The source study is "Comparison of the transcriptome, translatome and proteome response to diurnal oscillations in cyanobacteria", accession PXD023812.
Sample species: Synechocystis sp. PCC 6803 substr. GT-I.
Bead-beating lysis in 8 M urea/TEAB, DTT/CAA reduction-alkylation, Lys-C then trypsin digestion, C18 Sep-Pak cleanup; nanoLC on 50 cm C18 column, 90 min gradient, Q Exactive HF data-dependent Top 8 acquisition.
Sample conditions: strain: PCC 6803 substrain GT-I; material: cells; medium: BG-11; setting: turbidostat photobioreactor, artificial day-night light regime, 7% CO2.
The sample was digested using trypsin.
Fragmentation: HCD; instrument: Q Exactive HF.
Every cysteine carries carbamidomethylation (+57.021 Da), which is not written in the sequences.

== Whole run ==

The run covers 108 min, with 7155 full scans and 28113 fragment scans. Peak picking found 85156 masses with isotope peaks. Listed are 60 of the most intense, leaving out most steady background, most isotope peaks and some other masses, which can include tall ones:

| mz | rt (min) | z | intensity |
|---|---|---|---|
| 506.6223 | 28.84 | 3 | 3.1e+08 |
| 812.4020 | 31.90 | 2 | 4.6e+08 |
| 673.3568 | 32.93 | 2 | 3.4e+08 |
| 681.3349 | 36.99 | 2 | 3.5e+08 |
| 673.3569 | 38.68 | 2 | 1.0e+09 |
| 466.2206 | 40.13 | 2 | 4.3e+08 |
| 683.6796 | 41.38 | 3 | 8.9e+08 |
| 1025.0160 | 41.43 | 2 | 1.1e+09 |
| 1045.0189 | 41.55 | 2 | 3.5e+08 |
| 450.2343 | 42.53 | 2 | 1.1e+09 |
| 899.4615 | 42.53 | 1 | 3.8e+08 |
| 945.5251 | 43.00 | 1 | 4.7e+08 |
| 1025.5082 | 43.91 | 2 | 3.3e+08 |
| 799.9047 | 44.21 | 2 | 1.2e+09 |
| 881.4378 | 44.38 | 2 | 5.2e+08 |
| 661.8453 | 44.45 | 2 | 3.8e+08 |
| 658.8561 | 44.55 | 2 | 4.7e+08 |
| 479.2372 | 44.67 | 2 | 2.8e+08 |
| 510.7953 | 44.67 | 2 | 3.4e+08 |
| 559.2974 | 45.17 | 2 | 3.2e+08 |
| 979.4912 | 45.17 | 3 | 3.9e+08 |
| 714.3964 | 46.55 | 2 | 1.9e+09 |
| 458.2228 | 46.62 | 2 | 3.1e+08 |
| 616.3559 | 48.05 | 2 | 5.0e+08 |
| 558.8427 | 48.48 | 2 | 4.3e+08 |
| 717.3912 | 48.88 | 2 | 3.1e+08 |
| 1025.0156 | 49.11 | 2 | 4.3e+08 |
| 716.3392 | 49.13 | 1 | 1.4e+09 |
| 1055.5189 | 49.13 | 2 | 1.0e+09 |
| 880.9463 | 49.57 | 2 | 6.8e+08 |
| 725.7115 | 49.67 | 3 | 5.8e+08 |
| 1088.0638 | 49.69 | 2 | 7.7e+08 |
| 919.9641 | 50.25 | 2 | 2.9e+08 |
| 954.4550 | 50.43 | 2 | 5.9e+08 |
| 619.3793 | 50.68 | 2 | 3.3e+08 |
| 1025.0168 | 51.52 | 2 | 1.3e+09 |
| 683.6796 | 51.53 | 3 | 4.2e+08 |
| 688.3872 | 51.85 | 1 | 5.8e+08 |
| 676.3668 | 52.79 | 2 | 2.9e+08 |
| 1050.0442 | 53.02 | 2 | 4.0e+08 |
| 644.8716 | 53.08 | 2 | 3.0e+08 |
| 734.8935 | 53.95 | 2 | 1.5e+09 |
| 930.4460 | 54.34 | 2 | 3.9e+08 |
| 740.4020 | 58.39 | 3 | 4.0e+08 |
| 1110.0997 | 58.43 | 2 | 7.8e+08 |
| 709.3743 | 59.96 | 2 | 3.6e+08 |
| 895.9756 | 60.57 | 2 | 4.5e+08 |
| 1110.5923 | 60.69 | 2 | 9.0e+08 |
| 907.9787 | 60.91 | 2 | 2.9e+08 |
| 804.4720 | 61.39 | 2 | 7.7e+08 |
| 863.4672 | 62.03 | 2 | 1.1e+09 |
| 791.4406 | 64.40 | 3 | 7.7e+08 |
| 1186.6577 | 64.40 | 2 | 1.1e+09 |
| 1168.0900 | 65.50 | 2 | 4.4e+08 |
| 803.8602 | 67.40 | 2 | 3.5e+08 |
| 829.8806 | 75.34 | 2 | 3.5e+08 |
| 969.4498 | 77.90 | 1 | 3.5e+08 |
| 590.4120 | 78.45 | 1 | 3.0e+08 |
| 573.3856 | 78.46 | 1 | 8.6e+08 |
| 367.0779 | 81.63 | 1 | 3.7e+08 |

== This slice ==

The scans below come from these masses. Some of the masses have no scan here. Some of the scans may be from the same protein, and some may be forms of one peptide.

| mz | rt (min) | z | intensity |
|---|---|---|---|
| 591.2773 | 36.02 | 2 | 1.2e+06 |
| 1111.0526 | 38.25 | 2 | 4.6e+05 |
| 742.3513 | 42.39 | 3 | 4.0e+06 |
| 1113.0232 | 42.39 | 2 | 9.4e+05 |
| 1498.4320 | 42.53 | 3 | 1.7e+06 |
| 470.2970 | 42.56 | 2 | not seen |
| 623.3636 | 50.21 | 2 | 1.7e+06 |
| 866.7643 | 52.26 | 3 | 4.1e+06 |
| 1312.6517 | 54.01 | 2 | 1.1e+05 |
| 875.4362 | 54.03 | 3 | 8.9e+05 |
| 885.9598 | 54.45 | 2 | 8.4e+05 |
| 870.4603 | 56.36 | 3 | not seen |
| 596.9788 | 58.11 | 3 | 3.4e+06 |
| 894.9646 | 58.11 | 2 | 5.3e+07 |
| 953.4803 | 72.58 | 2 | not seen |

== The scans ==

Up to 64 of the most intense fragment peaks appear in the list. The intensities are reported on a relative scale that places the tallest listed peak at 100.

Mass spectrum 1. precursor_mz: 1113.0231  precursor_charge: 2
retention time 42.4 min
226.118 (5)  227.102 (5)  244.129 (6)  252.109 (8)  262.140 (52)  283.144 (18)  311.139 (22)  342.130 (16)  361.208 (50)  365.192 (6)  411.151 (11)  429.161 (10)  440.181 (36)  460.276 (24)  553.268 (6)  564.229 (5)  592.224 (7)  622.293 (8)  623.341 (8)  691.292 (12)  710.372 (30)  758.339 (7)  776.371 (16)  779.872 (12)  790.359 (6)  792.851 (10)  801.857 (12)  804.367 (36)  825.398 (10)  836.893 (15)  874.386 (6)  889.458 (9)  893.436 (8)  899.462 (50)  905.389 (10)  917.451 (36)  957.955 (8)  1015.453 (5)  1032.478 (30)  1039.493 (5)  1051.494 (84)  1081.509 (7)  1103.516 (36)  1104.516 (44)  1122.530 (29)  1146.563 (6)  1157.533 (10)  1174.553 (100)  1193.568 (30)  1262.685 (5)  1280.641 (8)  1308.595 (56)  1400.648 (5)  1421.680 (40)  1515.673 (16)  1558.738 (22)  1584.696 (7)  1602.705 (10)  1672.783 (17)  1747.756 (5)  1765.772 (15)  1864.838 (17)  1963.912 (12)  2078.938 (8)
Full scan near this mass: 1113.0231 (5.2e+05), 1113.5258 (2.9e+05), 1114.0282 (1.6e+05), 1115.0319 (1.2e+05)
Peptide: FYEINHLDAAPEDSYVVDK - almost certain
Protein: Large ribosomal subunit protein bL21 (rplU, P74266)
Marked peaks: 1174.553 (b10); 1051.494 (y9); 1308.595 (y12); 262.140 (y2); 361.208 (y3); 1104.516 (precursor-NH3^2+); 1421.680 (y13); 917.451 (b7); 440.181 (b3); 1103.516 (b9); 804.367 (b6); 1193.568 (y11); 1032.478 (b8); 710.372 (y6); 1122.530 (y10); 460.276 (y4); 311.139 (b2); 1558.738 (y14); 283.144 (a2); 1672.783 (y15); 1864.838 (b16); 776.371 (a6); 342.130 (int. PED); 1515.673 (b13); 836.893 (y15^2+); 1765.772 (b15); 801.857 (b14^2+); 779.872 (y14^2+); 1963.912 (b17); 691.292 (int. PEDSYV); 1602.705 (b14); 429.161 (int. PEDS); 792.851 (b14-H2O^2+); 825.398 (y7); 1157.533 (b10-NH3); 889.458 (a7); 252.109 (int. NH); 957.955 (y17^2+); 623.341 (y5); 2078.938 (b18); 893.436 (y16^2+); 1584.696 (b14-H2O); 592.224 (int. PEDSY); 758.339 (b13^2+); 365.192 (int. INH); 1146.563 (a10); 244.129 (y2-H2O); 874.386 (b15-H2O^2+); 553.268 (b4); 1039.493 (y18^2+); 1400.648 (b12); 1015.453 (b8-NH3); 227.102 (int. PE); 1747.756 (b15-H2O)

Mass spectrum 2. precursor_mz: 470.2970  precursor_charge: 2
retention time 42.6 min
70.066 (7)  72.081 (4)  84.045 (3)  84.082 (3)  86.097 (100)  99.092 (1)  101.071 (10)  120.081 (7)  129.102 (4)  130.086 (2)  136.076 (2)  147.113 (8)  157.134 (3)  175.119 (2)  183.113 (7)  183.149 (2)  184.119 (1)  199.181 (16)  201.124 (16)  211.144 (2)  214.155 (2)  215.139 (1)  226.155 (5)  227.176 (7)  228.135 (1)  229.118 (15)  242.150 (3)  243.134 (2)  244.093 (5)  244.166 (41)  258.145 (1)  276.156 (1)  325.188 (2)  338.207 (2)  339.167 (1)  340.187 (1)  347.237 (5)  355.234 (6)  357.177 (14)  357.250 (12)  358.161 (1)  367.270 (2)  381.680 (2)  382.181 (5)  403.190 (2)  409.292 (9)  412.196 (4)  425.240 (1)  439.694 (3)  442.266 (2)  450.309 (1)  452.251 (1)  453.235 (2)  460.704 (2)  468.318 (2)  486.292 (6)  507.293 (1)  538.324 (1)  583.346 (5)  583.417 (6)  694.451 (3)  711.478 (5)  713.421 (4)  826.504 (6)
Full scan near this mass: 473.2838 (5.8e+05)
Peptide: ILQVEIPK - highly likely; else LDQLLLPK - less likely
Protein: Transcription termination/antitermination protein NusG (nusG, P36265)
Marked peaks for the leading candidate: 86.097 (immonium L/I); 244.166 (y2); 201.124 (int. VE-CO); 199.181 (a2); 229.118 (int. VE); 357.177 (int. QVE); 357.250 (y3); 101.071 (immonium Q); 147.113 (y1); 227.176 (b2); 70.066 (immonium P); 486.292 (y4); 355.234 (b3); 826.504 (y7); 226.155 (y2-H2O); 583.346 (b5); 129.102 (y1-H2O); 713.421 (y6); 72.081 (immonium V); 84.045 (immonium E-H2O); 242.150 (int. LQ); 84.082 (immonium K-NH3); 211.144 (int. IP); 130.086 (y1-NH3); 338.207 (b3-NH3); 243.134 (int. EI); 183.149 (int. IP-CO); 214.155 (int. LQ-CO); 228.135 (int. QV); 340.187 (int. EIP); 339.167 (int. QVE-H2O); 215.139 (int. EI-CO)

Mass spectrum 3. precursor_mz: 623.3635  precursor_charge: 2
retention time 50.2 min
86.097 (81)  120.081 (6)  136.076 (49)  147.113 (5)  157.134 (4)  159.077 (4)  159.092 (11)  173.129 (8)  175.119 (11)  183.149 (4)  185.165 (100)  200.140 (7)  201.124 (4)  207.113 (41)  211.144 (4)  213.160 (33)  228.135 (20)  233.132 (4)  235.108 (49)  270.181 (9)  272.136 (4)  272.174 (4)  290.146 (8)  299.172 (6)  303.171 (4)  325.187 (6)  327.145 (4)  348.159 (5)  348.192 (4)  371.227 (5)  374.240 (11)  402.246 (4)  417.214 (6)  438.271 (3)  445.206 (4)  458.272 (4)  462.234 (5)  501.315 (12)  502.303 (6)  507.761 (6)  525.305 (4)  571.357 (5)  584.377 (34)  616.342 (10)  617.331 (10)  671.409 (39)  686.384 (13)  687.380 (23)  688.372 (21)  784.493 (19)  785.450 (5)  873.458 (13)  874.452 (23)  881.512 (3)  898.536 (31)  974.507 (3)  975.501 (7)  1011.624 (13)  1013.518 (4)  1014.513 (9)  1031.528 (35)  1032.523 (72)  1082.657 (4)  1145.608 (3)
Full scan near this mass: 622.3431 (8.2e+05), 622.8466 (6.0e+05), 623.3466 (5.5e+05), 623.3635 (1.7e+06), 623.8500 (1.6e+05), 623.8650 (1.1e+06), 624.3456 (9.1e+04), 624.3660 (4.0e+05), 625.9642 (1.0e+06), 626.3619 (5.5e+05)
Peptide: YALNLSPINLK - almost certain
Protein: Slr6110 protein (slr6110, Q6YRP4)
Marked peaks: 86.097 (immonium L/I); 235.108 (b2); 136.076 (immonium Y); 207.113 (a2); 671.409 (y6); 584.377 (y5); 898.536 (y8); 228.135 (int. LN); 784.493 (y7); 1011.624 (y9); 374.240 (y3); 173.129 (int. LS-CO); 200.140 (int. LN-CO); 299.172 (int. ALN); 325.187 (int. PIN); 147.113 (y1); 462.234 (b4); 1082.657 (y10); 201.124 (int. LS); 348.192 (b3); 211.144 (int. PI); 183.149 (int. PI-CO); 445.206 (b4-NH3); 438.271 (int. PINL); 881.512 (y8-NH3)
Probable co-eluting peptide: VIGTWADVLNR, 2+, precursor 622.34. Ions: 175.119 (y1); 213.160 (b2); 270.181 (b3); 371.227 (b4); 402.246 (y3); 501.315 (y4); 616.342 (y5); 687.380 (y6); 873.458 (y7); 974.507 (y8); 1031.528 (y9)

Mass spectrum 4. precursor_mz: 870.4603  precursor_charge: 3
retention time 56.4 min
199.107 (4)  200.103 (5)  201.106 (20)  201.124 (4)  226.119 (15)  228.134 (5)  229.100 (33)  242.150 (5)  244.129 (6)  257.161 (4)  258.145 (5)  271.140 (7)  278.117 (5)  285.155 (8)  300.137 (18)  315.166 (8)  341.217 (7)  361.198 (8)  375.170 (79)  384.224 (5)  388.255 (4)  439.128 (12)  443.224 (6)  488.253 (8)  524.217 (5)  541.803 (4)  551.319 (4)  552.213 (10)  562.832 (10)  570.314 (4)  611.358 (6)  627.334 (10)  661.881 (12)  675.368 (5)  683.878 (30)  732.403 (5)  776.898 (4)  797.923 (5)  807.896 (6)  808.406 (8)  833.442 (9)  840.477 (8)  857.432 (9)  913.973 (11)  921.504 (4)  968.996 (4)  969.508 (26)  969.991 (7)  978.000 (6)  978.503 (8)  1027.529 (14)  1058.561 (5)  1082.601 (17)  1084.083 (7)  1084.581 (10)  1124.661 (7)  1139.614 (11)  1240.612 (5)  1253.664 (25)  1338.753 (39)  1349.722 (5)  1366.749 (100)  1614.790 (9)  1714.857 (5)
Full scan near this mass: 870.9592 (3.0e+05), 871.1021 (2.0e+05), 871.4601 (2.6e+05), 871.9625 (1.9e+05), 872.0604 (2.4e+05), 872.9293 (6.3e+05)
Peptide: ATAAQIVQLVN(+0.98)QNQAHLQEYLQK - about even; else ATAAQIVQLVNQN(+0.98)QAHLQEYLQK - about even; else ATAAQIVQLVNQ(+0.98)NQAHLQEYLQK - less likely; else ATAAQIVQLVNQNQ(+0.98)AHLQEYLQK - less likely
Protein: Slr0151 protein (slr0151, P74450)
Marked peaks for the leading candidate: 226.119 (b3-H2O); 1027.529 (y17^2+); 913.973 (y15^2+); 1084.581 (y18^2+ 13C); 857.432 (y14^2+); 1614.790 (y13); 978.503 (y16^2+ 13C); 315.166 (b4); 341.217 (int. QIV); 1084.083 (y18^2+); 271.140 (int. AAQ); 443.224 (b5); 978.000 (y16^2+); 244.129 (b3); 807.896 (y13^2+); 1058.561 (y8); 258.145 (y2-NH3); 384.224 (int. AAQI); 388.255 (y3); 257.161 (y2-H2O); 921.504 (y7); 551.319 (y4); 968.996 (y16-H2O^2+)

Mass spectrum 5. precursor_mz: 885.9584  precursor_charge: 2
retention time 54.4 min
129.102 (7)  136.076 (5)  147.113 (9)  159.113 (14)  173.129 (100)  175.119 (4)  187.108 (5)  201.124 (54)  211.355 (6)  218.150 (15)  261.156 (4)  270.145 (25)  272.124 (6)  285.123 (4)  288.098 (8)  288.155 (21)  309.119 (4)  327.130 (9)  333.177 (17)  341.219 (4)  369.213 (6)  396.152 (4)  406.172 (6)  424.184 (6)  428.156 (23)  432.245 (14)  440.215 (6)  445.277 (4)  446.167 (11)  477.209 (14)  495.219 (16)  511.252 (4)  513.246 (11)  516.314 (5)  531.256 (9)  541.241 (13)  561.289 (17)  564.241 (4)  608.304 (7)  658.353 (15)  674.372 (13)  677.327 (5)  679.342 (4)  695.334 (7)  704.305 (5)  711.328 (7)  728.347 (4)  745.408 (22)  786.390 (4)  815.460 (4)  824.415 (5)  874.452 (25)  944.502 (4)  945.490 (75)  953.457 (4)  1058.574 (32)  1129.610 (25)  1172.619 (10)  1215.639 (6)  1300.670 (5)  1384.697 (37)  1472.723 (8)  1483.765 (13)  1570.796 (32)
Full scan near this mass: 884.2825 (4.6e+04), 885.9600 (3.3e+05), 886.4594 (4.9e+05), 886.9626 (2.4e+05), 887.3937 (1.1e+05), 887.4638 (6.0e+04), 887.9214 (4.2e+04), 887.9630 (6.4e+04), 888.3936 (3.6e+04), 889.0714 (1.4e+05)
Peptide: SISVN(-17.03)GTAIAEALEVDAK - more likely than not
Protein: Large ribosomal subunit protein bL21 (rplU, P74266), if the peptide is right
Marked peaks: 173.129 (a2); 945.490 (y9); 201.124 (b2); 1384.697 (y14); 1570.796 (y16); 1058.574 (y10); 1129.610 (y11); 874.452 (y8); 270.145 (b3-H2O); 745.408 (y7); 288.155 (b3); 333.177 (y3); 561.289 (y5); 218.150 (y2); 432.245 (y4); 159.113 (int. SV-CO); 1483.765 (y15); 674.372 (y6); 147.113 (y1); 327.130 (int. N(-17.03)GTA); 129.102 (y1-H2O); 695.334 (b8-H2O); 369.213 (b4-H2O); 272.124 (int. AEA); 187.108 (int. SV)

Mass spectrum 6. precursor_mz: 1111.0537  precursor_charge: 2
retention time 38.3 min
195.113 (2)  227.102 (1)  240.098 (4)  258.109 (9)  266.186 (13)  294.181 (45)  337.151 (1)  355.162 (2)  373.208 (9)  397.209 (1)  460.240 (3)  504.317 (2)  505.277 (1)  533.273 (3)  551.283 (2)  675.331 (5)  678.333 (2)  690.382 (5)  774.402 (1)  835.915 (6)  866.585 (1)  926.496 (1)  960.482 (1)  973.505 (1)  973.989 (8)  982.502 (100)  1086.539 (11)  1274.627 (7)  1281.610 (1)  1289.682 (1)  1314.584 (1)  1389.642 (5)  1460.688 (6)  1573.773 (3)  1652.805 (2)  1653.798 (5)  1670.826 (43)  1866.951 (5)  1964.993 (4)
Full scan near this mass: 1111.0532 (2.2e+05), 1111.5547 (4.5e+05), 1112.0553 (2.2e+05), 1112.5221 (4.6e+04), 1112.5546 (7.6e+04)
Peptide: EQPPVPLADSTPNTVNTSPEK - almost certain
Protein: Sll0066 protein (sll0066, Q55140)
Marked peaks: 982.502 (y19^2+); 294.181 (int. PPV); 1670.826 (y16); 1086.539 (y10); 373.208 (y3); 258.109 (b2); 973.989 (y19-NH3^2+); 1274.627 (y12); 1460.688 (y14); 835.915 (y16^2+); 1389.642 (y13); 1866.951 (y18); 1653.798 (y16-NH3); 675.331 (y6); 240.098 (b2-H2O); 1573.773 (y15); 533.273 (b5-H2O); 460.240 (y4); 504.317 (int. PPVPL); 355.162 (b3); 551.283 (b5); 195.113 (int. PP); 1652.805 (y16-H2O); 337.151 (b3-H2O); 397.209 (int. PLAD); 973.505 (y19-H2O^2+); 227.102 (int. PE); 774.402 (y7)

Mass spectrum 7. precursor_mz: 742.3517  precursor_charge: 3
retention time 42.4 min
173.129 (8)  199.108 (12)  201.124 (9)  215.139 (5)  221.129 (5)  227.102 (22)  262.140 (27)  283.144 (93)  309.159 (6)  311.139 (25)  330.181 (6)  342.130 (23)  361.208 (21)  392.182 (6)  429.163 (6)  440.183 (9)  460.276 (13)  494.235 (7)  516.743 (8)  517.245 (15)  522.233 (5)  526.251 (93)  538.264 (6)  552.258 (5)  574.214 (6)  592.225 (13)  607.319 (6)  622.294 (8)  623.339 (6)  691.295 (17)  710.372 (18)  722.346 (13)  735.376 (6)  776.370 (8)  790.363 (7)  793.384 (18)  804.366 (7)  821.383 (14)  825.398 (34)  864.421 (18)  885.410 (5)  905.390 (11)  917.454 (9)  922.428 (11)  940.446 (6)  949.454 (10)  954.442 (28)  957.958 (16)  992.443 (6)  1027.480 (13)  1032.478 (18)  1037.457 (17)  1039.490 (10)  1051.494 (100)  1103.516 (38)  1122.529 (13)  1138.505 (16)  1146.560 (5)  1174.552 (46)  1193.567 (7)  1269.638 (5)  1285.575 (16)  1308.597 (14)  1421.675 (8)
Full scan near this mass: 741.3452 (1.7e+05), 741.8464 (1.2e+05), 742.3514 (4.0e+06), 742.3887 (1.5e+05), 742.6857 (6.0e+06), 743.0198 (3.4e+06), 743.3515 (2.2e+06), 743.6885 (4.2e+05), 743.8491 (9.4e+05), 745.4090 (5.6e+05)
Same neutral mass as scan 1, in a different charge state and at about the same time. Recurring here: scan 1's y7, y9, y10, y11, y12, y13, y17^2+ and y18^2+.
Peptide: FYEINHLDAAPEDSYVVDK - almost certain
Protein: Large ribosomal subunit protein bL21 (rplU, P74266)
Marked peaks: 1051.494 (y9); 283.144 (a2); 526.251 (y9^2+); 1174.552 (b10); 1103.516 (b9); 825.398 (y7); 954.442 (y8); 262.140 (y2); 311.139 (b2); 342.130 (int. PED); 227.102 (int. PE); 361.208 (y3); 1032.478 (b8); 710.372 (y6); 691.295 (int. PEDSYV); 957.958 (y17^2+); 517.245 (y9-H2O^2+); 1308.597 (y12); 1122.529 (y10); 460.276 (y4); 592.225 (int. PEDSY); 199.108 (int. PE-CO); 1039.490 (y18^2+); 917.454 (b7); 440.183 (b3); 516.743 (b8^2+); 1421.675 (y13); 776.370 (a6); 494.235 (int. EINH); 1193.567 (y11); 804.366 (b6); 429.163 (int. PEDS); 623.339 (y5); 1146.560 (a10); 552.258 (b9^2+)
Probable co-eluting peptide: VTFTDTGLESEMR, 2+, precursor 743.35. Ions: 201.124 (b2); 522.233 (y4); 821.383 (y7); 922.428 (y8); 1037.457 (y9); 1138.505 (y10); 1285.575 (y11)

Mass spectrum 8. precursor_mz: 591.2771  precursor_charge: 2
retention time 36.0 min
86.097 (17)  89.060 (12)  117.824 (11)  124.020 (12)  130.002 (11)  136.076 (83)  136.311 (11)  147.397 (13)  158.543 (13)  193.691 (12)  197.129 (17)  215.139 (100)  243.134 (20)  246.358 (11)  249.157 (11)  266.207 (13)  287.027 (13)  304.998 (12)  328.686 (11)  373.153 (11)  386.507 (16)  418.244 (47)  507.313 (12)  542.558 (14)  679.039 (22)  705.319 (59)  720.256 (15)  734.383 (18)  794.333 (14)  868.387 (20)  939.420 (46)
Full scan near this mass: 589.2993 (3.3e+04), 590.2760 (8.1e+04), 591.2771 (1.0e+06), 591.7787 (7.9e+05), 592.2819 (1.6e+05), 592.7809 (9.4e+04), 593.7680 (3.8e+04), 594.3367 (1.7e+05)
Peptide: EIAYGEWEGK - highly likely
Protein: phosphoglycerate mutase (2,3-diphosphoglycerate-dependent) (sll0395, Q55734)
Marked peaks: 215.139 (a2); 136.076 (immonium Y); 705.319 (y6); 939.420 (y8); 243.134 (b2); 868.387 (y7); 86.097 (immonium L/I); 373.153 (int. GEW)

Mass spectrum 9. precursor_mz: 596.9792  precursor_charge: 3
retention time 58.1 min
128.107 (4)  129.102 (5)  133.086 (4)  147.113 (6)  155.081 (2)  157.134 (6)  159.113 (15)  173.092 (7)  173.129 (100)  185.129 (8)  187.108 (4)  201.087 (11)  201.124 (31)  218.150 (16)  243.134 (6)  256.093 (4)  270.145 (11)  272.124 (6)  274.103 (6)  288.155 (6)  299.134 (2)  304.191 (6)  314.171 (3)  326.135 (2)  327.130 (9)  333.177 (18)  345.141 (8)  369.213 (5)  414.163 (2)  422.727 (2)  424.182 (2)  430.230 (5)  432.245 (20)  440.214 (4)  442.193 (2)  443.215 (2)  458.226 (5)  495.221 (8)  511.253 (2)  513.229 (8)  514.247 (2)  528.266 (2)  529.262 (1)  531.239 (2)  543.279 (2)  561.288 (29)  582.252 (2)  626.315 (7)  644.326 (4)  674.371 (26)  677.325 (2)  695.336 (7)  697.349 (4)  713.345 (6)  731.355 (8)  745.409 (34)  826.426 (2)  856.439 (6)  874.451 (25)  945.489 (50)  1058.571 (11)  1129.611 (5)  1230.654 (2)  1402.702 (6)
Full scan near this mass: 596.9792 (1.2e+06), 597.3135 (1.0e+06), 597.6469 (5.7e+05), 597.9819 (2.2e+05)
Peptide: SISVN(+0.98)GTAIAEALEVDAK - highly likely
Protein: Large ribosomal subunit protein bL21 (rplU, P74266)
Marked peaks: 173.129 (a2); 945.489 (y9); 745.409 (y7); 201.124 (b2); 561.288 (y5); 674.371 (y6); 874.451 (y8); 432.245 (y4); 333.177 (y3); 218.150 (y2); 159.113 (int. SV-CO); 270.145 (b3-H2O); 201.087 (int. AE); 1058.571 (y10); 345.141 (int. N(+0.98)GTA); 185.129 (int. AI); 731.355 (b8); 173.092 (int. TA); 157.134 (int. AI-CO); 243.134 (int. LE); 272.124 (int. VN(+0.98)G); 856.439 (y8-H2O); 713.345 (b8-H2O); 288.155 (b3); 147.113 (y1); 274.103 (int. N(+0.98)GT); 1402.702 (y14); 369.213 (b4-H2O); 1129.611 (y11); 129.102 (y1-H2O); 256.093 (int. N(+0.98)GT-H2O); 187.108 (int. SV); 314.171 (int. IAE); 826.426 (b9-H2O); 155.081 (int. TA-H2O); 543.279 (y5-H2O); 443.215 (int. EALE); 1230.654 (y12)

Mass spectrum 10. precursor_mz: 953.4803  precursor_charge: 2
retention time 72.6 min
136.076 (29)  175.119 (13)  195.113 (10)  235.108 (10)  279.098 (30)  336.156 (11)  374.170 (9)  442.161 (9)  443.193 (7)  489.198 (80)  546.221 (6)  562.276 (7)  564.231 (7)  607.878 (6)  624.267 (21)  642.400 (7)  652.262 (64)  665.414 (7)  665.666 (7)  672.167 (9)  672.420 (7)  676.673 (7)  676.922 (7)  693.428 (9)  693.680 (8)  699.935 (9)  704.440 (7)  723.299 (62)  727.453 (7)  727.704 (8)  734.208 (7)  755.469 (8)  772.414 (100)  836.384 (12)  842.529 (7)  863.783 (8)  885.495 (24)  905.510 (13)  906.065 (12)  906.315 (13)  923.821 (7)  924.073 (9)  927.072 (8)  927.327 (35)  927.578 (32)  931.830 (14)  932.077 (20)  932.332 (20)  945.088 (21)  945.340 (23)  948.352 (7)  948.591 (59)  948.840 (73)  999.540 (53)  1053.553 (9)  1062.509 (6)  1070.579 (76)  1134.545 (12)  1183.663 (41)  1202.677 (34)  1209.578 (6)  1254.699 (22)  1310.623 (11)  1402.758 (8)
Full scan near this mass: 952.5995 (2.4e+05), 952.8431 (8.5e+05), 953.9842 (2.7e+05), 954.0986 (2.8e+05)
Peptide: (-17.03)-QVYDYALANLPLCNLR - almost certain
Protein: Slr6110 protein (slr6110, Q6YRP4)
Marked peaks: 772.414 (y6); 489.198 (b4); 1070.579 (y9); 652.262 (b5); 723.299 (b6); 999.540 (y8); 1183.663 (y10); 279.098 (int. YD); 136.076 (immonium Y); 885.495 (y7); 1254.699 (y11); 624.267 (a5); 175.119 (y1); 836.384 (b7); 1134.545 (b10); 235.108 (int. YA); 1053.553 (y9-NH3); 442.161 (int. YDY); 374.170 (b3); 562.276 (y4)

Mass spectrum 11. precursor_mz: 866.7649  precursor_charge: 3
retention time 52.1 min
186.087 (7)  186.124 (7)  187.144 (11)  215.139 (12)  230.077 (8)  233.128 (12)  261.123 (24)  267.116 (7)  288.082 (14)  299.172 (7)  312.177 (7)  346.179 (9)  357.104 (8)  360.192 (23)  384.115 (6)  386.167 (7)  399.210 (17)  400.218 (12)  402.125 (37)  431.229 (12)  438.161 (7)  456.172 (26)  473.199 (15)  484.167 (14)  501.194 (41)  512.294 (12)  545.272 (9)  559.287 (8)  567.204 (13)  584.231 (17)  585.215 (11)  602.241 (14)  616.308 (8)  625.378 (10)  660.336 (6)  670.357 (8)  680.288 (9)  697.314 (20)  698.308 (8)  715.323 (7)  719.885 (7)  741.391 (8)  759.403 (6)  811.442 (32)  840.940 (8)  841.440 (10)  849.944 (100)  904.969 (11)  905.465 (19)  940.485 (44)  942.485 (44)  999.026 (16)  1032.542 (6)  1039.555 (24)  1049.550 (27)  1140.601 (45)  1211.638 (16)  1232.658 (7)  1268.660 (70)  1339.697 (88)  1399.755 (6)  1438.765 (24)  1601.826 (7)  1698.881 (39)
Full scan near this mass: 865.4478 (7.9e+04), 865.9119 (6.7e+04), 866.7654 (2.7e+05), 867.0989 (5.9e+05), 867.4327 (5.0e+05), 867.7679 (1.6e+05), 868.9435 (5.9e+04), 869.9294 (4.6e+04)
Peptide: DGDNVTIGQPYVAGATVEGEILSHR - almost certain
Protein: Large ribosomal subunit protein bL21 (rplU, P74266)
Marked peaks: 849.944 (y16^2+); 1339.697 (y13); 1268.660 (y12); 1140.601 (y10); 942.485 (y18^2+); 940.485 (y8); 501.194 (b5); 1698.881 (y16); 402.125 (b4); 811.442 (y7); 1049.550 (y20^2+); 1039.555 (y9); 261.123 (int. PY); 1438.765 (y14); 360.192 (int. PYV); 697.314 (b7-H2O); 905.465 (y17-NH3^2+); 399.210 (y3); 584.231 (b6-H2O); 1211.638 (y11); 999.026 (y19^2+); 473.199 (a5); 484.167 (b5-NH3); 602.241 (b6); 288.082 (b3); 512.294 (y4); 431.229 (int. PYVA); 215.139 (int. TI); 233.128 (int. PY-CO); 400.218 (int. TIGQ); 904.969 (y17-H2O^2+); 187.144 (int. TI-CO); 585.215 (b6-NH3); 625.378 (y5); 841.440 (y16-H2O^2+ 13C); 840.940 (y16-H2O^2+); 230.077 (int. DN); 670.357 (y13^2+); 559.287 (int. PYVAGA); 715.323 (b7); 1601.826 (y15); 186.087 (int. GQ); 719.885 (y14^2+); 312.177 (y2); 299.172 (int. IGQ); 386.167 (int. GDNV); 384.115 (b4-H2O)

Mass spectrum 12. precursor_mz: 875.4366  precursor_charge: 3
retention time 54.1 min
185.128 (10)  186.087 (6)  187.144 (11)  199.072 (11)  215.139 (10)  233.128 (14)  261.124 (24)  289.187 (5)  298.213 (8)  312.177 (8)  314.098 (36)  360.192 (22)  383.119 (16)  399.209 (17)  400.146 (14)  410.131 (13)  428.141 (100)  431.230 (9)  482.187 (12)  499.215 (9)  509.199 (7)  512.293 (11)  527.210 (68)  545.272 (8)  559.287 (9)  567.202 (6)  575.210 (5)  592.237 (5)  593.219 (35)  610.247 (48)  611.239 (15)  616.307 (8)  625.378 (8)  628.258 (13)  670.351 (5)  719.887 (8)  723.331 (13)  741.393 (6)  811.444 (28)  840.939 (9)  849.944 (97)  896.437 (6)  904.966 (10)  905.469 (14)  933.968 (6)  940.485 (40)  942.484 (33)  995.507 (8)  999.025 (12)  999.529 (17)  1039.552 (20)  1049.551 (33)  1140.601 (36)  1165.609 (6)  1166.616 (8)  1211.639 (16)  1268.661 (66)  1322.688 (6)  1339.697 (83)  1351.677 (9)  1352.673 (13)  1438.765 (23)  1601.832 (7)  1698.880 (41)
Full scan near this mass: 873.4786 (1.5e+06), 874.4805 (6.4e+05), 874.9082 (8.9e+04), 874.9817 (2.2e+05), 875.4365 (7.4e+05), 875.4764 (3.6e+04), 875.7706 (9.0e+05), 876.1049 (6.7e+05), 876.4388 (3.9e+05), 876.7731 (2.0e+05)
Relative to scan 11, the neutral mass is about 26.02 Da heavier. Recurring here: that scan's y14, y14^2+, y15, y16, y16^2+, y18^2+, y19^2+ and y20^2+. Shifted by that mass: that scan's b3 to 314.098, b4 to 428.141, b5 to 527.210, b6 to 628.258.
Peptide: (+26.02)-DGDNVTIGQPYVAGATVEGEILSHR - highly likely
Protein: Large ribosomal subunit protein bL21 (rplU, P74266)
Marked peaks: 428.141 (b4); 849.944 (y16^2+); 1339.697 (y13); 527.210 (b5); 1268.661 (y12); 610.247 (b6-H2O); 1698.880 (y16); 940.485 (y8); 1140.601 (y10); 314.098 (b3); 1049.551 (y20^2+); 942.484 (y18^2+); 811.444 (y7); 261.124 (int. PY); 1438.765 (y14); 360.192 (int. PYV); 1039.552 (y9); 399.209 (y3); 999.529 (y19^2+ 13C); 1211.639 (y11); 905.469 (y17-NH3^2+); 233.128 (int. PY-CO); 400.146 (a4); 410.131 (b4-H2O); 628.258 (b6); 723.331 (b7-H2O); 999.025 (y19^2+); 187.144 (int. TI-CO); 512.293 (y4); 199.072 (b2); 215.139 (int. TI); 904.966 (y17-H2O^2+); 499.215 (a5); 431.230 (int. PYVA); 559.287 (int. PYVAGA); 840.939 (y16-H2O^2+); 312.177 (y2); 625.378 (y5); 719.887 (y14^2+); 1601.832 (y15); 509.199 (b5-H2O); 933.968 (y18-NH3^2+); 186.087 (int. GQ); 670.351 (y13^2+)

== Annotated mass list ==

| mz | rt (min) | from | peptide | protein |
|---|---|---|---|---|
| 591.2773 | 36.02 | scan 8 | EIAYGEWEGK | phosphoglycerate mutase (2,3-diphosphoglycerate-dependent) (Q55734) |
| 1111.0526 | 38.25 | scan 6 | EQPPVPLADSTPNTVNTSPEK | Sll0066 protein (Q55140) |
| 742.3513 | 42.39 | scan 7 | FYEINHLDAAPEDSYVVDK | rplU |
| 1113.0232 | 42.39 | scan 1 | FYEINHLDAAPEDSYVVDK | rplU |
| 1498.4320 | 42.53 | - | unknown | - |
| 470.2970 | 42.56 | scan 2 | ILQVEIPK | nusG |
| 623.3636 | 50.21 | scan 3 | YALNLSPINLK | Slr6110 protein (Q6YRP4) |
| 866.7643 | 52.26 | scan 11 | DGDNVTIGQPYVAGATVEGEILSHR | rplU |
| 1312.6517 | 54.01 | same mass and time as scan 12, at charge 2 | (+26.02)-DGDNVTIGQPYVAGATVEGEILSHR | rplU |
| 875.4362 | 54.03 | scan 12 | (+26.02)-DGDNVTIGQPYVAGATVEGEILSHR | rplU |
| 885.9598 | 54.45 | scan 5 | SISVN(-17.03)GTAIAEALEVDAK (uncertain) | rplU, if the peptide is right |
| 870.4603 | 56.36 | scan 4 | ATAAQIVQLVN(+0.98)QNQAHLQEYLQK (site uncertain) | Slr0151 protein (P74450) |
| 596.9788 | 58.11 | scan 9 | SISVN(+0.98)GTAIAEALEVDAK | rplU |
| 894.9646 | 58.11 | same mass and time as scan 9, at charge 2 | SISVN(+0.98)GTAIAEALEVDAK | rplU |
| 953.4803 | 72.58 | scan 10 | (-17.03)-QVYDYALANLPLCNLR | Slr6110 protein (Q6YRP4) |

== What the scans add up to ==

- Scans 1, 7, 9, 11 and 12: 3 peptides of Large ribosomal subunit protein bL21 (rplU, P74266). These scans cover residues 20-38, 44-68 and 101-118 of its 124 residues. Scan 5 may belong here too.
- Scans 3 and 10: 2 peptides of Slr6110 protein (slr6110, Q6YRP4). These scans cover residues 226-241 and 246-256 of its 416 residues.